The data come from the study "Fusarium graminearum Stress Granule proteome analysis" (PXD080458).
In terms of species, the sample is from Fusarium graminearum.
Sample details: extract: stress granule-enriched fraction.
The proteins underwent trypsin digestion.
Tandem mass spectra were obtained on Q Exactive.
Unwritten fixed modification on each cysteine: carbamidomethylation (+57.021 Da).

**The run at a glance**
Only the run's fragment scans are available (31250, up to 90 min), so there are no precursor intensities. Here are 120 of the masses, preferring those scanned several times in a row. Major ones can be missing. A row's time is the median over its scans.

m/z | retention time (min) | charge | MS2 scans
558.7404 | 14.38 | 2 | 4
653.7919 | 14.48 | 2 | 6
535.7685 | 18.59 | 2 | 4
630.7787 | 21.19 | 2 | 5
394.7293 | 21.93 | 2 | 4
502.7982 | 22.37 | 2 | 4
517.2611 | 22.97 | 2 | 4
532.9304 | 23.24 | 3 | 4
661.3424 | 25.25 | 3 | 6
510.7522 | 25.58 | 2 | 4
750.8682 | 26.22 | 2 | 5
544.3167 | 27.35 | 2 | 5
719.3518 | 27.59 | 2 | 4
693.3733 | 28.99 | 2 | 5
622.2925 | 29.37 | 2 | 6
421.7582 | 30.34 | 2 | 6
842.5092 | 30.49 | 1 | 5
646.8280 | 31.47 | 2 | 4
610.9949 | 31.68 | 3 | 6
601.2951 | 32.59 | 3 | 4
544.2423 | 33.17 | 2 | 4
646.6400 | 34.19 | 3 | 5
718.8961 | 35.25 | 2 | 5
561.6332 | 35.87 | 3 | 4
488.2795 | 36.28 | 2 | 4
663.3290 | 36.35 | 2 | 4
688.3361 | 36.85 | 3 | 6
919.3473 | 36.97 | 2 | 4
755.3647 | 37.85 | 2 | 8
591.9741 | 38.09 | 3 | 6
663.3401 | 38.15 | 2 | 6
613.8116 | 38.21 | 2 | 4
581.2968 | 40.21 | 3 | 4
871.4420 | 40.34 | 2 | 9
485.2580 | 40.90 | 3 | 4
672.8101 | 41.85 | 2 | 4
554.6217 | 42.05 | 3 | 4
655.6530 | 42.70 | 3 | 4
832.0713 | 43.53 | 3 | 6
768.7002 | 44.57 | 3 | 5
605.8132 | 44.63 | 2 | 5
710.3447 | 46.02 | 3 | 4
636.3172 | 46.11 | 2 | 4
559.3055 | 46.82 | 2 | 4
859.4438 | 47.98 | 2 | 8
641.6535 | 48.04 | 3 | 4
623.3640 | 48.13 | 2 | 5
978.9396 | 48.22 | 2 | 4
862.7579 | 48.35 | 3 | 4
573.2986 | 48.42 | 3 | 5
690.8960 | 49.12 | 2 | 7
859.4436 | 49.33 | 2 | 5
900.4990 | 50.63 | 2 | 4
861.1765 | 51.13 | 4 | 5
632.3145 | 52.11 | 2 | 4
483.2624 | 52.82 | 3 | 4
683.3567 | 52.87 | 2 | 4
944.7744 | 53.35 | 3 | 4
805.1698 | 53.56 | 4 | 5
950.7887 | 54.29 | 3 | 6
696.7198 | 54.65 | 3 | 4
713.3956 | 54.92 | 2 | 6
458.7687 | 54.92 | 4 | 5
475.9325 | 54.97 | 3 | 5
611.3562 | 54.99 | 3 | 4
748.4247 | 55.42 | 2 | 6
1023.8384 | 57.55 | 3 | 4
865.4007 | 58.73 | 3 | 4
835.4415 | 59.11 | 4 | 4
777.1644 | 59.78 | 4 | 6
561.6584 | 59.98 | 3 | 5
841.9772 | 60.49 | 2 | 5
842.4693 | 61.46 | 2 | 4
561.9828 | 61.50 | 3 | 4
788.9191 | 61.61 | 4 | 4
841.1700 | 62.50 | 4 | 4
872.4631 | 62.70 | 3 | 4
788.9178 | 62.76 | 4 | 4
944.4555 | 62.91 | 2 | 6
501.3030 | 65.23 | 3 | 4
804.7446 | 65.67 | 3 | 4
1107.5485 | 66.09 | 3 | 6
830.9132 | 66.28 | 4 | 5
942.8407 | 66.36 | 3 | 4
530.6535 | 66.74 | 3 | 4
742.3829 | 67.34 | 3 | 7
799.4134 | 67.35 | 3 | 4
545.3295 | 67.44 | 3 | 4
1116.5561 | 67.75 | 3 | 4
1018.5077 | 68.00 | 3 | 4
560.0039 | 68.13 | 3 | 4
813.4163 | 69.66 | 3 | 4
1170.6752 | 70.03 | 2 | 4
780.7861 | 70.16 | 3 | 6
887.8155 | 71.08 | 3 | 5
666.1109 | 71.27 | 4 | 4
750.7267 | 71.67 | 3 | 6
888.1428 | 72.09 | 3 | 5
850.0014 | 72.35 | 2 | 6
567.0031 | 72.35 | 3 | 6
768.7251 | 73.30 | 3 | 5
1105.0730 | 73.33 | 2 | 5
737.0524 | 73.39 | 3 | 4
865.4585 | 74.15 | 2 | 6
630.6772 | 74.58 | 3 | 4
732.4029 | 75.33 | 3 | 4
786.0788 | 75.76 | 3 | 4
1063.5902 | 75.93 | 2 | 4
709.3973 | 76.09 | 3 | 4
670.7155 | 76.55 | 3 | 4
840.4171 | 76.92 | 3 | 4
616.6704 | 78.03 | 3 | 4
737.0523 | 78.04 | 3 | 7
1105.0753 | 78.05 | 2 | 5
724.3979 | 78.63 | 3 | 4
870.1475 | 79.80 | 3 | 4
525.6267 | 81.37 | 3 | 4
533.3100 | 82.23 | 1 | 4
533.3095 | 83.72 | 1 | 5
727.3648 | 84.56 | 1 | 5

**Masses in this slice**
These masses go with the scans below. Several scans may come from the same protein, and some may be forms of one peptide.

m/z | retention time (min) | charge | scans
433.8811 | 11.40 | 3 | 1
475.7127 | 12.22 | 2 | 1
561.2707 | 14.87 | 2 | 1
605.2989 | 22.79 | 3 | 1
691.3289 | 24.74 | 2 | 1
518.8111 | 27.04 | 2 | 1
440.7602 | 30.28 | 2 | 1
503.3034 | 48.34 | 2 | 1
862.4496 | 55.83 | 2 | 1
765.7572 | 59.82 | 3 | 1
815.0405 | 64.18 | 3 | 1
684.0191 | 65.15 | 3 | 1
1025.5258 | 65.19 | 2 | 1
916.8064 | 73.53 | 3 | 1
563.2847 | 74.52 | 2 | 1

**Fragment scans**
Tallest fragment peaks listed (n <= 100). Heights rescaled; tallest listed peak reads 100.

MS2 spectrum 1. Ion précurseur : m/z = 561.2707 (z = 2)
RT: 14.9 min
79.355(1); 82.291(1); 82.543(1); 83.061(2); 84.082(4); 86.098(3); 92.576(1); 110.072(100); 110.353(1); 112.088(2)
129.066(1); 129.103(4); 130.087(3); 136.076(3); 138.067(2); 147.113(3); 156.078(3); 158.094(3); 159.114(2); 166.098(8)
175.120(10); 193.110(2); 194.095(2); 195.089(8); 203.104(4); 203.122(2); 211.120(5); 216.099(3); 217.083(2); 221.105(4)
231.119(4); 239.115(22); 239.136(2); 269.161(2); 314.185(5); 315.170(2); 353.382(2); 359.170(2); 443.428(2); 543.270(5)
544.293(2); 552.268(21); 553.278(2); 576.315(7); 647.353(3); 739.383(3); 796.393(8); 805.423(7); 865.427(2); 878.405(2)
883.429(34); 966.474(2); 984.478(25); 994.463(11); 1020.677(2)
Peak annotations:
- imm L/I, 86.098
- imm H, 110.072
- imm R-NH3, 112.088
- imm Y, 136.076
- y1-NH3, 158.094
- y1, 175.120
- a2, 211.120
- b2-H2O, 221.105
- b2, 239.115
- internal SIN, 315.170
- y3-NH3, 359.170
- precursor-H2O++, 552.268
- y5, 576.315
- y6, 739.383
- y7, 796.393
- y8-H2O, 865.427
- y8, 883.429
- y9-H2O, 966.474
- y9, 984.478
Assignment: HTSGYSINSR (confidence 99%)
Protein: Uncharacterized protein (MDCFG202_LOCUS20932, A0A8H3PTD7, Gibberella zeae)

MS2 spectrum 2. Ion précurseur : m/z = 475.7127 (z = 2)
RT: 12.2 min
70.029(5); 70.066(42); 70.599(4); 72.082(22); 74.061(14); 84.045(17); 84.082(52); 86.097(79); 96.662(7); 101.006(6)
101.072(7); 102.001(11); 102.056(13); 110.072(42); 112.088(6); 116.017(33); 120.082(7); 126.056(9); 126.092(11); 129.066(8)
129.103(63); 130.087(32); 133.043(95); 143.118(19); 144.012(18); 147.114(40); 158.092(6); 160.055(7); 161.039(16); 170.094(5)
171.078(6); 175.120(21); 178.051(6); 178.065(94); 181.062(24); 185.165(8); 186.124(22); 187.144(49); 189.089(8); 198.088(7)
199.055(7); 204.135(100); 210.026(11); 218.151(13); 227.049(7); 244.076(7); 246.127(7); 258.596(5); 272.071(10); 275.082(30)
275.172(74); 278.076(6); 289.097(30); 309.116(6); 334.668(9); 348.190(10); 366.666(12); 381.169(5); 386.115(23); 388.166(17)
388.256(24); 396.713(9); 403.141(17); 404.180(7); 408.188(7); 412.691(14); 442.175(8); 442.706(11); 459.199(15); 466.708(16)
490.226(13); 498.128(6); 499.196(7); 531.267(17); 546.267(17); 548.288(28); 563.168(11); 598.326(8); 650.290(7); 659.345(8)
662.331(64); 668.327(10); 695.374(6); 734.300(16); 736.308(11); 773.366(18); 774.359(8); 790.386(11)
Peak annotations:
- imm Q-NH3, 84.045
- imm K-NH3, 84.082
- imm L/I, 86.097
- imm Q, 101.072
- y1-H2O, 129.103
- y1-NH3, 130.087
- a1, 133.043
- y1, 147.114
- y2-H2O, 186.124
- y2, 204.135
- b2-NH3, 272.071
- y3, 275.172
- b2, 289.097
- b3-NH3, 386.115
- internal NCL, 388.166
- y4, 388.256
- b3, 403.141
- precursor-H2O++, 466.708
- y5, 548.288
- b4, 563.168
- y6, 662.331
- y7-NH3, 773.366
- y7, 790.386
Assignment: CQNCLAGK (confidence 99%)
Protein: L-arabinitol 4-dehydrogenase (FUG_LOCUS170333, A0A4E9EC84, Gibberella zeae)

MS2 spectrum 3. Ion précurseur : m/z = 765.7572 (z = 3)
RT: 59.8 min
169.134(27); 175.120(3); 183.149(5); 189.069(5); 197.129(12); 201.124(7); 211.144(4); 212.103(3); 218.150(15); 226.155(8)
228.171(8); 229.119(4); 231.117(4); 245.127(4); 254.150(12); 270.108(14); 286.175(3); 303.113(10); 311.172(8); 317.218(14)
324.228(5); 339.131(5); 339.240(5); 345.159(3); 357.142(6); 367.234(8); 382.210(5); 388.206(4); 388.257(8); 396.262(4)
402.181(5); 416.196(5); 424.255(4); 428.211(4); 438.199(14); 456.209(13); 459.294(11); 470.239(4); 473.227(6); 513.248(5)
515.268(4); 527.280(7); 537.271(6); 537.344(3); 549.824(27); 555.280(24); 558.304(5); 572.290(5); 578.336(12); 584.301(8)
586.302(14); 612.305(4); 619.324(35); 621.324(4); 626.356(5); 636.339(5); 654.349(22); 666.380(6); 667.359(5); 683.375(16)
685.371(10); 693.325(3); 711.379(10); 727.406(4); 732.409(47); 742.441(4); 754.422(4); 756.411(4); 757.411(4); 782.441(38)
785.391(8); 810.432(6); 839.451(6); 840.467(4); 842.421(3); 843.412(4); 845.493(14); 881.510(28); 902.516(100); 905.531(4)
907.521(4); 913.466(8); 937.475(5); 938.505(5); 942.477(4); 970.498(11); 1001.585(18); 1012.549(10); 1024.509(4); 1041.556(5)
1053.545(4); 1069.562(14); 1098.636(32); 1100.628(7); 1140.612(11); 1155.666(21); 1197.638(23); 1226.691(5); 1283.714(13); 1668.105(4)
Peak annotations:
- internal PV-CO, 169.134
- internal MG, 189.069
- internal PV, 197.129
- y2-NH3, 201.124
- b2-NH3, 211.144
- y2, 218.150
- internal KP, 226.155
- b2, 228.171
- internal VM, 231.117
- internal GPV, 254.150
- internal PGD, 270.108
- internal SVV, 286.175
- internal CAA, 303.113
- internal GPVG, 311.172
- y3, 317.218
- internal LCA, 345.159
- internal PGDS, 357.142
- internal PVGL, 367.234
- y4, 388.257
- internal CAAV, 402.181
- internal LCAA, 416.196
- internal PGDSV, 456.209
- y5, 459.294
- y11++, 549.824
- internal PGDSVV, 555.280
- y12++, 578.336
- b6, 584.301
- y6, 619.324
- b7, 683.375
- y7, 732.409
- y16++, 757.411
- b8, 782.441
- y8, 845.493
- b9, 881.510
- y9, 902.516
- y10, 1001.585
- b10, 1012.549
- b11, 1069.562
- y11, 1098.636
- b12, 1140.612
- y12, 1155.666
- b13, 1197.638
- y13, 1226.691
- y14, 1283.714
Assignment: VKPGDSVVVMGAGPVGLLCAAVAK (confidence 99%)
Protein: L-arabinitol 4-dehydrogenase (FUG_LOCUS170333, A0A4E9EC84, Gibberella zeae)

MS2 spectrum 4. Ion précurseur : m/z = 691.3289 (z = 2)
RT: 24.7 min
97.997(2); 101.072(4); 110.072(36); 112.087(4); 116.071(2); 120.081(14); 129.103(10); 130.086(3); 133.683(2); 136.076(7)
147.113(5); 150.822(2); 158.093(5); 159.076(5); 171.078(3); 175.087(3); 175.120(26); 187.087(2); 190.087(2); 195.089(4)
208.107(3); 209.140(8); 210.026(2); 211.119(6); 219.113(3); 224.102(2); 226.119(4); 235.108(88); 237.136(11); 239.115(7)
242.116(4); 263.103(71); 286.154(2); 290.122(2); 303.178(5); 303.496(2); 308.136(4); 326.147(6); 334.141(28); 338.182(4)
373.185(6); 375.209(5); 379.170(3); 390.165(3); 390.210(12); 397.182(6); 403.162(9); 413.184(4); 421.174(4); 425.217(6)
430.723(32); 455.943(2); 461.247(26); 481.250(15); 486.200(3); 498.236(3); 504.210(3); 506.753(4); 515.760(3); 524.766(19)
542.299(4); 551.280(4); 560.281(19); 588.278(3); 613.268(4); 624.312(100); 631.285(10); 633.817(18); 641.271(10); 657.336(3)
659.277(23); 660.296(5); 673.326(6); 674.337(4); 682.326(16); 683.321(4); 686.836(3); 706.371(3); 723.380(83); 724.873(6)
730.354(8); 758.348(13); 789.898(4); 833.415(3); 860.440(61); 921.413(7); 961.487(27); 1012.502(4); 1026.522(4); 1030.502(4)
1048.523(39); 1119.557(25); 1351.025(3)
Peak annotations:
- imm Q, 101.072
- imm H, 110.072
- imm R-NH3, 112.087
- imm F, 120.081
- imm Y, 136.076
- y1-NH3, 158.093
- internal AS, 159.076
- y1, 175.120
- internal HV-CO, 209.140
- internal TH-CO, 211.119
- internal FA, 219.113
- a2, 235.108
- internal HV, 237.136
- internal TH, 239.115
- b2, 263.103
- y2-NH3, 286.154
- y2, 303.178
- internal STH-H2O, 308.136
- internal STH, 326.147
- b3, 334.141
- internal THV, 338.182
- y3-NH3, 373.185
- y3, 390.210
- internal ASTH, 397.182
- b4-H2O, 403.162
- b4, 421.174
- internal STHV, 425.217
- y7++, 430.723
- y4, 461.247
- y8++, 481.250
- b5-H2O, 504.210
- y9-H2O++, 515.760
- y9++, 524.766
- y10-H2O++, 551.280
- y10++, 560.281
- y5, 624.312
- a6, 631.285
- y11++, 633.817
- b6-H2O, 641.271
- b6, 659.277
- precursor-H2O++, 682.326
- y6, 723.380
- a7, 730.354
- b7, 758.348
- y7, 860.440
- b8, 921.413
- y8, 961.487
- y9-H2O, 1030.502
- y9, 1048.523
- y10, 1119.557
Assignment: DFASTHVYASQR (confidence 99%)
Protein: L-arabinitol 4-dehydrogenase (FUG_LOCUS170333, A0A4E9EC84, Gibberella zeae)

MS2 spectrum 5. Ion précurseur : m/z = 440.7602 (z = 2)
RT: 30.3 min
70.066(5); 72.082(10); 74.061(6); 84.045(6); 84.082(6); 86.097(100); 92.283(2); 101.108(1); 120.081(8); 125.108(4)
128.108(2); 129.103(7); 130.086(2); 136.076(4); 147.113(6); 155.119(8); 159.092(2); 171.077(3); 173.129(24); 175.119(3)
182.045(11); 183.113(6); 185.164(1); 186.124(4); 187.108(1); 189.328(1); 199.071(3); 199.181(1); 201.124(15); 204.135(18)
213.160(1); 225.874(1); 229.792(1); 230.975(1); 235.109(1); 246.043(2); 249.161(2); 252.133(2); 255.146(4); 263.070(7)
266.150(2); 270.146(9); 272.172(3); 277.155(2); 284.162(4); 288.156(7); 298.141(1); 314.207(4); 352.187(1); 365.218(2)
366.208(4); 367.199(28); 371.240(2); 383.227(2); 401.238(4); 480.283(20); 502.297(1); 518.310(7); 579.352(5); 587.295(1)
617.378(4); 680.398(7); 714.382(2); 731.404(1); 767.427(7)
Peak annotations:
- imm V, 72.082
- imm T, 74.061
- imm K-NH3, 84.082
- imm L/I, 86.097
- imm K, 101.108
- y1-H2O, 129.103
- y1-NH3, 130.086
- imm Y, 136.076
- y1, 147.113
- a2, 173.129
- b2-H2O, 183.113
- internal VL-CO, 185.164
- y2-H2O, 186.124
- y2-NH3, 187.108
- b2, 201.124
- y2, 204.135
- internal VL, 213.160
- internal LY-CO, 249.161
- internal STV-H2O, 270.146
- internal LY, 277.155
- b3-H2O, 284.162
- internal STV, 288.156
- internal TVL, 314.207
- y3, 367.199
- b4-H2O, 383.227
- b4, 401.238
- y4, 480.283
- y5, 579.352
- y6, 680.398
- y7, 767.427
Assignment: LSTVLYGK (confidence 99%)
Protein: Uncharacterized protein (MDCFG202_LOCUS20932, A0A8H3PTD7, Gibberella zeae)

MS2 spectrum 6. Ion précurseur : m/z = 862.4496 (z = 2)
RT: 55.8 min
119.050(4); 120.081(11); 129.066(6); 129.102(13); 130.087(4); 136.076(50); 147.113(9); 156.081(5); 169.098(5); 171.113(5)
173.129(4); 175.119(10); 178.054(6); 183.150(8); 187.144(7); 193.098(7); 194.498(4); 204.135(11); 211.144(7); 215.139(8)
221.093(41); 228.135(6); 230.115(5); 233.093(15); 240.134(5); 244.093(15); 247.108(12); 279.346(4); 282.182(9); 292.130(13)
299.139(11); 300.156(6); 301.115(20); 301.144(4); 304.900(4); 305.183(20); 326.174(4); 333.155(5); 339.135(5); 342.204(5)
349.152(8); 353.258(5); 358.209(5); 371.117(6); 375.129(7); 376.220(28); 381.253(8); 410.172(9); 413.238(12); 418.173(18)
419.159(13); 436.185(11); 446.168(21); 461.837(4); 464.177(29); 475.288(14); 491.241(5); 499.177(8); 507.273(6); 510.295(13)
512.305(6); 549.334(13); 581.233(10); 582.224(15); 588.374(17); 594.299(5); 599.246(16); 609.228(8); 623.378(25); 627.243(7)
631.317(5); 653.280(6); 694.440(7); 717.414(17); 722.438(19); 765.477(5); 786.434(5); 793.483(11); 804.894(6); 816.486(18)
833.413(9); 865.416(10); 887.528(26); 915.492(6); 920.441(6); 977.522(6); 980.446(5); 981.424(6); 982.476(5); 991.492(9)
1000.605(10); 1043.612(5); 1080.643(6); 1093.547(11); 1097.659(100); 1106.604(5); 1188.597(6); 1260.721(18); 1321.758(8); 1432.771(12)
Peak annotations:
- internal GA, 129.066
- y1-H2O, 129.102
- y1-NH3, 130.087
- imm Y, 136.076
- y1, 147.113
- internal AV, 171.113
- internal PL-CO, 183.150
- a2, 193.098
- y2, 204.135
- internal PL, 211.144
- b2, 221.093
- internal ATG, 230.115
- internal AGD, 244.093
- internal PLA, 282.182
- b3, 292.130
- internal AVE, 300.156
- internal GAGD, 301.115
- y3, 305.183
- internal VEL, 342.204
- b4, 349.152
- y4-H2O, 358.209
- y4, 376.220
- internal PLAV, 381.253
- internal LAVE, 413.238
- a5, 436.185
- b5-H2O, 446.168
- b5, 464.177
- y5, 475.288
- internal PLAVE, 510.295
- y11++, 549.334
- y6, 588.374
- a6, 599.246
- b6-H2O, 609.228
- internal PLAVEL, 623.378
- b6, 627.243
- y7, 717.414
- y8, 816.486
- y9, 887.528
- y10, 1000.605
- y11-NH3, 1080.643
- y11, 1097.659
- y12, 1260.721
- y14, 1432.771
Assignment: YGAGDYPLAVELVATGK (confidence 99%)
Protein: L-arabinitol 4-dehydrogenase (FUG_LOCUS170333, A0A4E9EC84, Gibberella zeae)

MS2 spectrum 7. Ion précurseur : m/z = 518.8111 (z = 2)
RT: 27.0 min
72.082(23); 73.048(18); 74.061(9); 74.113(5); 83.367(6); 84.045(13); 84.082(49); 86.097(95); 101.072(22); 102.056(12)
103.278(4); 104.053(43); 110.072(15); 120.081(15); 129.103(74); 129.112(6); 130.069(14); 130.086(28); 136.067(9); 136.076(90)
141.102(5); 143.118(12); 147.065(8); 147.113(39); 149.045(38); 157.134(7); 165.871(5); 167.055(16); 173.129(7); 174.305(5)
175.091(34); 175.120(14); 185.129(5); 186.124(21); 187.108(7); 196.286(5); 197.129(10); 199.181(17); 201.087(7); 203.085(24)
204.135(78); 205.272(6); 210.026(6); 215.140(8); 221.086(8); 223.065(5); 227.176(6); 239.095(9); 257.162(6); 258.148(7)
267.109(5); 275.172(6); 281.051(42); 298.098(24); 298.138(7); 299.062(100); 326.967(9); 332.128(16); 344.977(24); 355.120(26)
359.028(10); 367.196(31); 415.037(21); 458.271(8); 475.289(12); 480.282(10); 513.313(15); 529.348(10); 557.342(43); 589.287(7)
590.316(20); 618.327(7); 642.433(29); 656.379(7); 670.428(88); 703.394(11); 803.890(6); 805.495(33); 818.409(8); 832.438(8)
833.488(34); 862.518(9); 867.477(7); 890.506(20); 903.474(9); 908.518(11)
Compared with scan 5, this peptide measures about 156.10 Da heavier. The peaks in common include that scan's y1, y2, y3 and y4. Shifted by that mass: scan 5's b4 to 557.342 (b5 here).
Peak annotations:
- imm V, 72.082
- imm T, 74.061
- imm K-NH3, 84.082
- imm L/I, 86.097
- y1-H2O, 129.103
- a1, 129.112
- y1-NH3, 130.086
- imm Y, 136.076
- y1, 147.113
- y2-H2O, 186.124
- y2-NH3, 187.108
- y2, 204.135
- y3, 367.196
- b4, 458.271
- y4, 480.282
- a5, 529.348
- b5, 557.342
- a6, 642.433
- b6, 670.428
- a7, 805.495
- b7, 833.488
- a8, 862.518
- b8, 890.506
Assignment: RLSTVLYGK (confidence 99%)
Protein: Uncharacterized protein (MDCFG202_LOCUS20932, A0A8H3PTD7, Gibberella zeae)

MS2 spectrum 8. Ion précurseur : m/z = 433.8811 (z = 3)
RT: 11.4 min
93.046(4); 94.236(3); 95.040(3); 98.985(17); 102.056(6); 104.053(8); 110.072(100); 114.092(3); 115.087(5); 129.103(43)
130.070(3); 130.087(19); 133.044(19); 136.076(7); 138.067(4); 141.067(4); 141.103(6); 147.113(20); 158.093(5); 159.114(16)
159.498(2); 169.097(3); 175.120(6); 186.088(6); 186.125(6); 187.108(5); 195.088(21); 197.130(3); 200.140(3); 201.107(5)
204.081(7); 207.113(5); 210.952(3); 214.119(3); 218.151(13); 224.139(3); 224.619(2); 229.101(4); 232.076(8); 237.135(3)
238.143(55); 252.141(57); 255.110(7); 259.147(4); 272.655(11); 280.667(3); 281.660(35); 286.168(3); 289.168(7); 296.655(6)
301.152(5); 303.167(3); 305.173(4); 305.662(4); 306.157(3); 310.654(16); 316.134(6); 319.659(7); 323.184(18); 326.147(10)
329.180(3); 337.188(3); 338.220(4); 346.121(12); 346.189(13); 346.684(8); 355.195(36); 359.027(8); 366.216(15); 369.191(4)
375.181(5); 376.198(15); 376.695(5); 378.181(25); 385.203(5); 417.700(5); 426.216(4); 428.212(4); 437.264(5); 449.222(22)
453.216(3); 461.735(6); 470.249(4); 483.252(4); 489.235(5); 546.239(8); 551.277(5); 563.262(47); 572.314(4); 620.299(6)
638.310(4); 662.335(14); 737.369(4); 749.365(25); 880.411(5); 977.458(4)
Peak annotations:
- imm M, 104.053
- imm H, 110.072
- y1-H2O, 129.103
- y1-NH3, 130.087
- imm C(cam), 133.044
- y1, 147.113
- internal NA-CO, 158.093
- internal SV-CO, 159.114
- internal SV-H2O, 169.097
- internal NA, 186.088
- internal GK, 186.125
- internal SV, 187.108
- b2, 195.088
- y2-H2O, 200.140
- internal PM-CO, 201.107
- internal AC-CO, 204.081
- internal VN, 214.119
- y2, 218.151
- internal PM, 229.101
- internal AC, 232.076
- internal SVN, 301.152
- b3-H2O, 305.173
- b3-NH3, 306.157
- b6-H2O++, 310.654
- internal PMS, 316.134
- b6++, 319.659
- b3, 323.184
- internal NAC, 346.121
- b7++, 369.191
- y7++, 375.181
- y3, 378.181
- b8-NH3++, 417.700
- b8++, 426.216
- precursor-NH3+++, 428.212
- y4, 449.222
- b9-NH3++, 453.216
- b9++, 461.735
- y9++, 489.235
- y5-NH3, 546.239
- b5, 551.277
- y5, 563.262
- b6-H2O, 620.299
- b6, 638.310
- y6, 662.335
- y7, 749.365
- y8, 880.411
- y9, 977.458
Assignment: HGKPMSVNACAK (confidence 99%)
Protein: Uncharacterized protein (MDCFG202_LOCUS20932, A0A8H3PTD7, Gibberella zeae)

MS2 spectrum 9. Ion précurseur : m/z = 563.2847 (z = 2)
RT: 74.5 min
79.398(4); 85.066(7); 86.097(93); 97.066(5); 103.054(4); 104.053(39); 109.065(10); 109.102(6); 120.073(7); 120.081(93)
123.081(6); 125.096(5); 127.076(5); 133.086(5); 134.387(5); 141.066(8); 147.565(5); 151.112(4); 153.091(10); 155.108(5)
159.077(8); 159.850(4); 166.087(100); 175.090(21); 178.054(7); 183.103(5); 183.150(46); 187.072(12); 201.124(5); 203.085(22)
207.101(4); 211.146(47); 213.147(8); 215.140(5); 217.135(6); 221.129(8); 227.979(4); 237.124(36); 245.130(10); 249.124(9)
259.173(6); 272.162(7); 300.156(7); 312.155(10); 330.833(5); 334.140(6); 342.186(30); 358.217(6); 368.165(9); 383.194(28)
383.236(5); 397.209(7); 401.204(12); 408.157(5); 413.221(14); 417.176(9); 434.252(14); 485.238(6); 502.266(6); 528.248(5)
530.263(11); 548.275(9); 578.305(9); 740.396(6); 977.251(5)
Peak annotations:
- imm L/I, 86.097
- imm M, 104.053
- imm F, 120.081
- a2, 159.077
- y1, 166.087
- internal MA-CO, 175.090
- internal PI-CO, 183.150
- b2, 187.072
- internal MA, 203.085
- internal PI, 211.146
- internal IT, 215.140
- internal FP-CO, 217.135
- internal TF-CO, 221.129
- y2, 237.124
- internal FP, 245.130
- internal TF, 249.124
- a3, 272.162
- b3, 300.156
- internal PIM, 342.186
- internal FPI, 358.217
- y3, 368.165
- b4-H2O, 383.194
- b4, 401.204
- internal PIMA, 413.221
- b5-H2O, 530.263
- b5, 548.275
- y5, 578.305
- b7-H2O, 740.396
Assignment: ADITFPIMAF (confidence 99%)
Protein: L-arabinitol 4-dehydrogenase (FUG_LOCUS170333, A0A4E9EC84, Gibberella zeae)

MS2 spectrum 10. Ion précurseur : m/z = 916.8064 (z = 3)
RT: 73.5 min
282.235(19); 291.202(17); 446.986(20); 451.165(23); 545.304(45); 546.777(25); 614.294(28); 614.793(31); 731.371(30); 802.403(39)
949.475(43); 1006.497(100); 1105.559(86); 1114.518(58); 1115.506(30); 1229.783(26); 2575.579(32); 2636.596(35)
Peak annotations:
- y5, 545.304
- y7, 731.371
- y8, 802.403
- y9, 949.475
- y10, 1006.497
- y11, 1105.559
- b12-H2O, 1114.518
Assignment: IGGTTASQEDATLVLSVVGFAADGEALR (confidence 60%); something else (confidence 40%)
Protein: Uncharacterized protein (MDCFG202_LOCUS20932, A0A8H3PTD7, Gibberella zeae), if the peptide is right

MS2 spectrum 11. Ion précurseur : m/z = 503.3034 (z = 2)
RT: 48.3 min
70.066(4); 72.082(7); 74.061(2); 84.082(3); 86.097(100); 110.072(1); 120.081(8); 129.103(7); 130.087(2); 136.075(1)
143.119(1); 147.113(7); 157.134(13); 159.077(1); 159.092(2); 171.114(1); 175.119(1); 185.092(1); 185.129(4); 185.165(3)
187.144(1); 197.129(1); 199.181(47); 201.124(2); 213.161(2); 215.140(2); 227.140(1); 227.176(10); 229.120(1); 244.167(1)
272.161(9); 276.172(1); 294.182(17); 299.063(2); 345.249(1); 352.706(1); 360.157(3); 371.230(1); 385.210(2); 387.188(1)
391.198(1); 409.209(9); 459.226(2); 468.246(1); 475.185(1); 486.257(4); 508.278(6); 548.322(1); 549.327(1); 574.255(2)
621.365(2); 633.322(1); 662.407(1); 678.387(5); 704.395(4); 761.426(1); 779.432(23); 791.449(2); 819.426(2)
Peak annotations:
- imm V, 72.082
- imm T, 74.061
- imm K-NH3, 84.082
- imm L/I, 86.097
- imm F, 120.081
- y1-H2O, 129.103
- y1-NH3, 130.087
- internal GI-CO, 143.119
- y1, 147.113
- internal TG, 159.077
- internal GI, 171.114
- internal IV-CO, 185.165
- internal IT-CO, 187.144
- internal IT-H2O, 197.129
- a2, 199.181
- internal IV, 213.161
- internal IT, 215.140
- b2, 227.176
- internal ITG, 272.161
- y2-H2O, 276.172
- y2, 294.182
- internal TGIV, 371.230
- internal GIVD, 385.210
- y3-H2O, 391.198
- y3, 409.209
- y4, 508.278
- y5, 621.365
- y6, 678.387
- y7-H2O, 761.426
- y7, 779.432
Assignment: LITGIVDFK (confidence 99%)
Protein: L-arabinitol 4-dehydrogenase (FUG_LOCUS170333, A0A4E9EC84, Gibberella zeae)

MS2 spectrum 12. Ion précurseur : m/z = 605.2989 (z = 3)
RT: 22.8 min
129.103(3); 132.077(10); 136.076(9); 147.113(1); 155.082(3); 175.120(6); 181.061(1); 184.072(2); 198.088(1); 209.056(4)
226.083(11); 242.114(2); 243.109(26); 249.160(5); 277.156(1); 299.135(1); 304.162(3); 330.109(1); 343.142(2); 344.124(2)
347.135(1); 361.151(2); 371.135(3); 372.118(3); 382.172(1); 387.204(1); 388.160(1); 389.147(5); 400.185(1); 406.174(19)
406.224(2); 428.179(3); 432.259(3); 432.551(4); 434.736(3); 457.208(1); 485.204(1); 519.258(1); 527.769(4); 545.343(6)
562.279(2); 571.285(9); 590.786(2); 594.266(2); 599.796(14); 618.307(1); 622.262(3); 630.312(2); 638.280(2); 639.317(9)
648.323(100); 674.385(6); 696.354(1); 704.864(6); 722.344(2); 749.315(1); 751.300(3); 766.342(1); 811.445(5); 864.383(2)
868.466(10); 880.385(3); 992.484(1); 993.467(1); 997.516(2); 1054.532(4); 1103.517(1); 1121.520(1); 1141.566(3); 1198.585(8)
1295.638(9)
Peak annotations:
- imm Y, 136.076
- internal PG, 155.082
- y1, 175.120
- b2-NH3, 226.083
- internal PGS, 242.114
- b2, 243.109
- internal YI-CO, 249.160
- internal YI, 277.156
- internal PGSG, 299.135
- y2, 304.162
- b3-H2O, 388.160
- b3-NH3, 389.147
- b3, 406.174
- y6++, 406.224
- internal PGSGE, 428.179
- y3, 432.259
- y7++, 434.736
- internal PGSGEG, 485.204
- b4, 519.258
- y9++, 527.769
- y4, 545.343
- y10-H2O++, 562.279
- y10++, 571.285
- y11-H2O++, 590.786
- y11++, 599.796
- y12-H2O++, 639.317
- y12++, 648.323
- y5, 674.385
- y13-NH3++, 696.354
- y13++, 704.864
- y6, 811.445
- y7, 868.466
- y8, 997.516
- y9, 1054.532
- y10, 1141.566
- y11, 1198.585
- y12, 1295.638
Assignment: NQYIPGSGEGHELKER (confidence 99%)
Protein: Uncharacterized protein (MDCFG202_LOCUS20932, A0A8H3PTD7, Gibberella zeae)
Likely also present: ESINQDDFNK/2 at m/z 605.27, with y1 147.113, y5 638.280, y6 766.342, y7 880.385, y8 993.467

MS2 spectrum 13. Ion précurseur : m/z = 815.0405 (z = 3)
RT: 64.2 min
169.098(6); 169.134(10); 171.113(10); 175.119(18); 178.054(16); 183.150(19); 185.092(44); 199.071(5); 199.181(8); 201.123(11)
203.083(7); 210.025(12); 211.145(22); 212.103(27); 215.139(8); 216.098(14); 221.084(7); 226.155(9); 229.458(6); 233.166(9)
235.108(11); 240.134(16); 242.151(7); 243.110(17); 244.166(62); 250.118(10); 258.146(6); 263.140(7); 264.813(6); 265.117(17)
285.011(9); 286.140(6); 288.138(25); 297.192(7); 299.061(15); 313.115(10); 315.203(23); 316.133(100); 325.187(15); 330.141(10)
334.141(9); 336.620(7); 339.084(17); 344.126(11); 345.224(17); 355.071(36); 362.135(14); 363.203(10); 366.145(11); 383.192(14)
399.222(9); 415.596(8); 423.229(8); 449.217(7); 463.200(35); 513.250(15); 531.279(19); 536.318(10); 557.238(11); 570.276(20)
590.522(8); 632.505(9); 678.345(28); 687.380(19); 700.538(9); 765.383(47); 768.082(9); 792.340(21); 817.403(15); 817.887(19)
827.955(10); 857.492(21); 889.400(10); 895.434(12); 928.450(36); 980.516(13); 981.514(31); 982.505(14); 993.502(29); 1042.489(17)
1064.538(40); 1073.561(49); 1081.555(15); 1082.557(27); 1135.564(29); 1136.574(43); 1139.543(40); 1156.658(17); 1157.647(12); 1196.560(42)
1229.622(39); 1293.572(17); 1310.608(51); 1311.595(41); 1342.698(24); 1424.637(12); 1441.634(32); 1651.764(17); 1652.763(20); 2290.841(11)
Peak annotations:
- b2, 185.092
- y2-H2O, 226.155
- y2, 244.166
- a3, 288.138
- y3-H2O, 297.192
- y3, 315.203
- b3, 316.133
- internal NPL, 325.187
- internal SQN, 330.141
- y7++, 383.192
- b4, 463.200
- internal PLMNG, 513.250
- y5, 531.279
- y10++, 570.276
- y6, 678.345
- y7, 765.383
- b7, 792.340
- y15-H2O++, 817.403
- y15-NH3++, 817.887
- b8, 889.400
- y8, 928.450
- y9, 1042.489
- y10, 1139.543
- y11, 1196.560
- y12-NH3, 1293.572
- y12, 1310.608
- y13-NH3, 1424.637
- y13, 1441.634
- y15, 1651.764
- y15 isotope, 1652.763
Assignment: (+42.01)-AAMFSQNPLMNGPNYSFSEAPK (confidence 99%)
Protein: Uncharacterized protein (MDCFG202_LOCUS20932, A0A8H3PTD7, Gibberella zeae)

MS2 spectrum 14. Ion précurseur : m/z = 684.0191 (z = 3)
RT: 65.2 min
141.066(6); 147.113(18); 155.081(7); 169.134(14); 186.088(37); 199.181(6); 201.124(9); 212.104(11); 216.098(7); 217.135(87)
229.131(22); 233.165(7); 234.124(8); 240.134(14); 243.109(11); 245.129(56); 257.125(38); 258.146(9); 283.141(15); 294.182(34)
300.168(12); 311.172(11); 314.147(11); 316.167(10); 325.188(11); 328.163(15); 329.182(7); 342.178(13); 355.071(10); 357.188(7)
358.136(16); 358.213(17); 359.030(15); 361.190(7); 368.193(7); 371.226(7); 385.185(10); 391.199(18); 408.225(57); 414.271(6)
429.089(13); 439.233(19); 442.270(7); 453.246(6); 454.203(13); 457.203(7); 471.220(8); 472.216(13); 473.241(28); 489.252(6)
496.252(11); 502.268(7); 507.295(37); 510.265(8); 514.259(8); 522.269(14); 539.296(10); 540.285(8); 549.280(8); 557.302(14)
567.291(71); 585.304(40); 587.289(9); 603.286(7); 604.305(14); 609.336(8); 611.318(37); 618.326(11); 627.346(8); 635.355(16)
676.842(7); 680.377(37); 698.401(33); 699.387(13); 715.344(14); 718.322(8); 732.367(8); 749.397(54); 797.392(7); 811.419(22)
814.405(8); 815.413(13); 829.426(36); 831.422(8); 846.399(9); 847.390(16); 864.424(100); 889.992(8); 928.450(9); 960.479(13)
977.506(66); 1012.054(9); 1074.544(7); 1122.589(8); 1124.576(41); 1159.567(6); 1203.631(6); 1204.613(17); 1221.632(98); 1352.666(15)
Peak annotations:
- y1, 147.113
- b3, 186.088
- internal SL, 201.124
- internal AGS, 216.098
- internal PF-CO, 217.135
- a4, 229.131
- internal GSL-H2O, 240.134
- internal NQ, 243.109
- internal PF, 245.129
- b4, 257.125
- internal GSL, 258.146
- y2, 294.182
- a5, 300.168
- b5, 328.163
- internal AGSL, 329.182
- internal NQV, 342.178
- a6, 357.188
- internal DNQ, 358.136
- internal PFL, 358.213
- internal VNF, 361.190
- b6, 385.185
- y3-NH3, 391.199
- y3, 408.225
- b7-H2O, 454.203
- internal DNQV, 457.203
- internal LDNQ, 471.220
- b7, 472.216
- internal PFLD, 473.241
- internal IMPF, 489.252
- y4, 507.295
- a8, 557.302
- b8-H2O, 567.291
- b8, 585.304
- y10++, 611.318
- y5-NH3, 618.326
- y5, 635.355
- y11++, 676.842
- b9-H2O, 680.377
- internal PFLDNQ, 715.344
- y6-NH3, 732.367
- y6, 749.397
- b10-H2O, 811.419
- b10, 829.426
- y7-NH3, 847.390
- y7, 864.424
- y8-NH3, 960.479
- y8, 977.506
- y9, 1124.576
- y10-NH3, 1204.613
- y10, 1221.632
- y11, 1352.666
Assignment: AGGAAGSLIMPFLDNQVNFK (confidence 99%)
Protein: Uncharacterized protein (MDCFG202_LOCUS20932, A0A8H3PTD7, Gibberella zeae)

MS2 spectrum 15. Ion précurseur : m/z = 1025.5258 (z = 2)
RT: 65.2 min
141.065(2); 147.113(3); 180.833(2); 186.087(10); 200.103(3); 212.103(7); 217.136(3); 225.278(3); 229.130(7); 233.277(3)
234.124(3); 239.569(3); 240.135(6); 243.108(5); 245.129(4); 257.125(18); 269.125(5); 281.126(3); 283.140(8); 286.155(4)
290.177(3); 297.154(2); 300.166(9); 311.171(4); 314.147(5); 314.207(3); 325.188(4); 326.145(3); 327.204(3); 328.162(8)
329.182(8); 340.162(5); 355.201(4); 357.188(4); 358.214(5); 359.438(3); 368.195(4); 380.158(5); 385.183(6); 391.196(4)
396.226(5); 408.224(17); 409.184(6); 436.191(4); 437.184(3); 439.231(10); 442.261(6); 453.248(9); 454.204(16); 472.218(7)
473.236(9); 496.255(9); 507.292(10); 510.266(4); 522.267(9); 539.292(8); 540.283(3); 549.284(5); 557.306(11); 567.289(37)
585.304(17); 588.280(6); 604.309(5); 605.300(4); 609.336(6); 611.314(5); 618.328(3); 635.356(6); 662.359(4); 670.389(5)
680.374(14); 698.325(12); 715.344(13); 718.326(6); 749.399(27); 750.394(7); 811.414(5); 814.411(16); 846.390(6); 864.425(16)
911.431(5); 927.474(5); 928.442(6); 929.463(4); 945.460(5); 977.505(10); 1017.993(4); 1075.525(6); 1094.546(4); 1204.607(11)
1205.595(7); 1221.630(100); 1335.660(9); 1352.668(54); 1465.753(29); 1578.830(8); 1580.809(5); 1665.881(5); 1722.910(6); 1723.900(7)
Same neutral mass as scan 14, in a different charge state and at about the same time. Recurring here: scan 14's y4, y5, y6, y7, y8, y10, y10++ and y11.
Peak annotations:
- y1, 147.113
- b3, 186.087
- internal GAA, 200.103
- internal PF-CO, 217.136
- a4, 229.130
- internal NQ, 243.108
- internal PF, 245.129
- b4, 257.125
- a5, 300.166
- internal SLI, 314.207
- b5, 328.162
- internal AGSL, 329.182
- a6, 357.188
- internal LIM, 358.214
- b6, 385.183
- y3-NH3, 391.196
- y3, 408.224
- b7-H2O, 454.204
- b7, 472.218
- y4, 507.292
- a8, 557.306
- b8-H2O, 567.289
- b8, 585.304
- y10++, 611.314
- y5-NH3, 618.328
- y5, 635.356
- b9-H2O, 680.374
- internal PFLDNQ, 715.344
- y6, 749.399
- b10-H2O, 811.414
- y7, 864.425
- y8, 977.505
- y10-NH3, 1204.607
- y10, 1221.630
- y11-NH3, 1335.660
- y11, 1352.668
- y12, 1465.753
- y13, 1578.830
- y14, 1665.881
- y15, 1722.910
- y15 isotope, 1723.900
Assignment: AGGAAGSLIMPFLDNQVNFK (confidence 99%)
Protein: Uncharacterized protein (MDCFG202_LOCUS20932, A0A8H3PTD7, Gibberella zeae)

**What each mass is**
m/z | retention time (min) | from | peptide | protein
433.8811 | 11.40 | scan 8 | HGKPMSVNACAK | Uncharacterized protein (A0A8H3PTD7)
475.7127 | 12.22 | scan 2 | CQNCLAGK | L-arabinitol 4-dehydrogenase (A0A4E9EC84)
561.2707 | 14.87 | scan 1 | HTSGYSINSR | Uncharacterized protein (A0A8H3PTD7)
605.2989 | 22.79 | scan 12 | NQYIPGSGEGHELKER | Uncharacterized protein (A0A8H3PTD7)
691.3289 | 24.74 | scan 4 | DFASTHVYASQR | L-arabinitol 4-dehydrogenase (A0A4E9EC84)
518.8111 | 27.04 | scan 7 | RLSTVLYGK | Uncharacterized protein (A0A8H3PTD7)
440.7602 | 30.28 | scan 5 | LSTVLYGK | Uncharacterized protein (A0A8H3PTD7)
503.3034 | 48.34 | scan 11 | LITGIVDFK | L-arabinitol 4-dehydrogenase (A0A4E9EC84)
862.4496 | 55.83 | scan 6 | YGAGDYPLAVELVATGK | L-arabinitol 4-dehydrogenase (A0A4E9EC84)
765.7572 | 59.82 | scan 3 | VKPGDSVVVMGAGPVGLLCAAVAK | L-arabinitol 4-dehydrogenase (A0A4E9EC84)
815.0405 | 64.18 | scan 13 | (+42.01)-AAMFSQNPLMNGPNYSFSEAPK | Uncharacterized protein (A0A8H3PTD7)
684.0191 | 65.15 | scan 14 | AGGAAGSLIMPFLDNQVNFK | Uncharacterized protein (A0A8H3PTD7)
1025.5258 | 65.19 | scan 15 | AGGAAGSLIMPFLDNQVNFK | Uncharacterized protein (A0A8H3PTD7)
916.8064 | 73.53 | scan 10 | IGGTTASQEDATLVLSVVGFAADGEALR (uncertain) | Uncharacterized protein (A0A8H3PTD7), if the peptide is right
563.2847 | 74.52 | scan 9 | ADITFPIMAF | L-arabinitol 4-dehydrogenase (A0A4E9EC84)

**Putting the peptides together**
- Scans 1, 5, 7, 8, 12, 13, 14 and 15: 7 peptides of Uncharacterized protein (MDCFG202_LOCUS20932, A0A8H3PTD7, Gibberella zeae). These scans cover residues 61-82, 120-129, 178-198 and 236-271 of its 323 residues. Scan 10 may belong here too.
- Scans 2, 3, 4, 6, 9 and 11: 6 peptides of L-arabinitol 4-dehydrogenase (FUG_LOCUS170333, A0A4E9EC84, Gibberella zeae). These scans cover residues 141-148, 208-231, 253-264, 318-327, 340-356 and 362-370 of its 395 residues.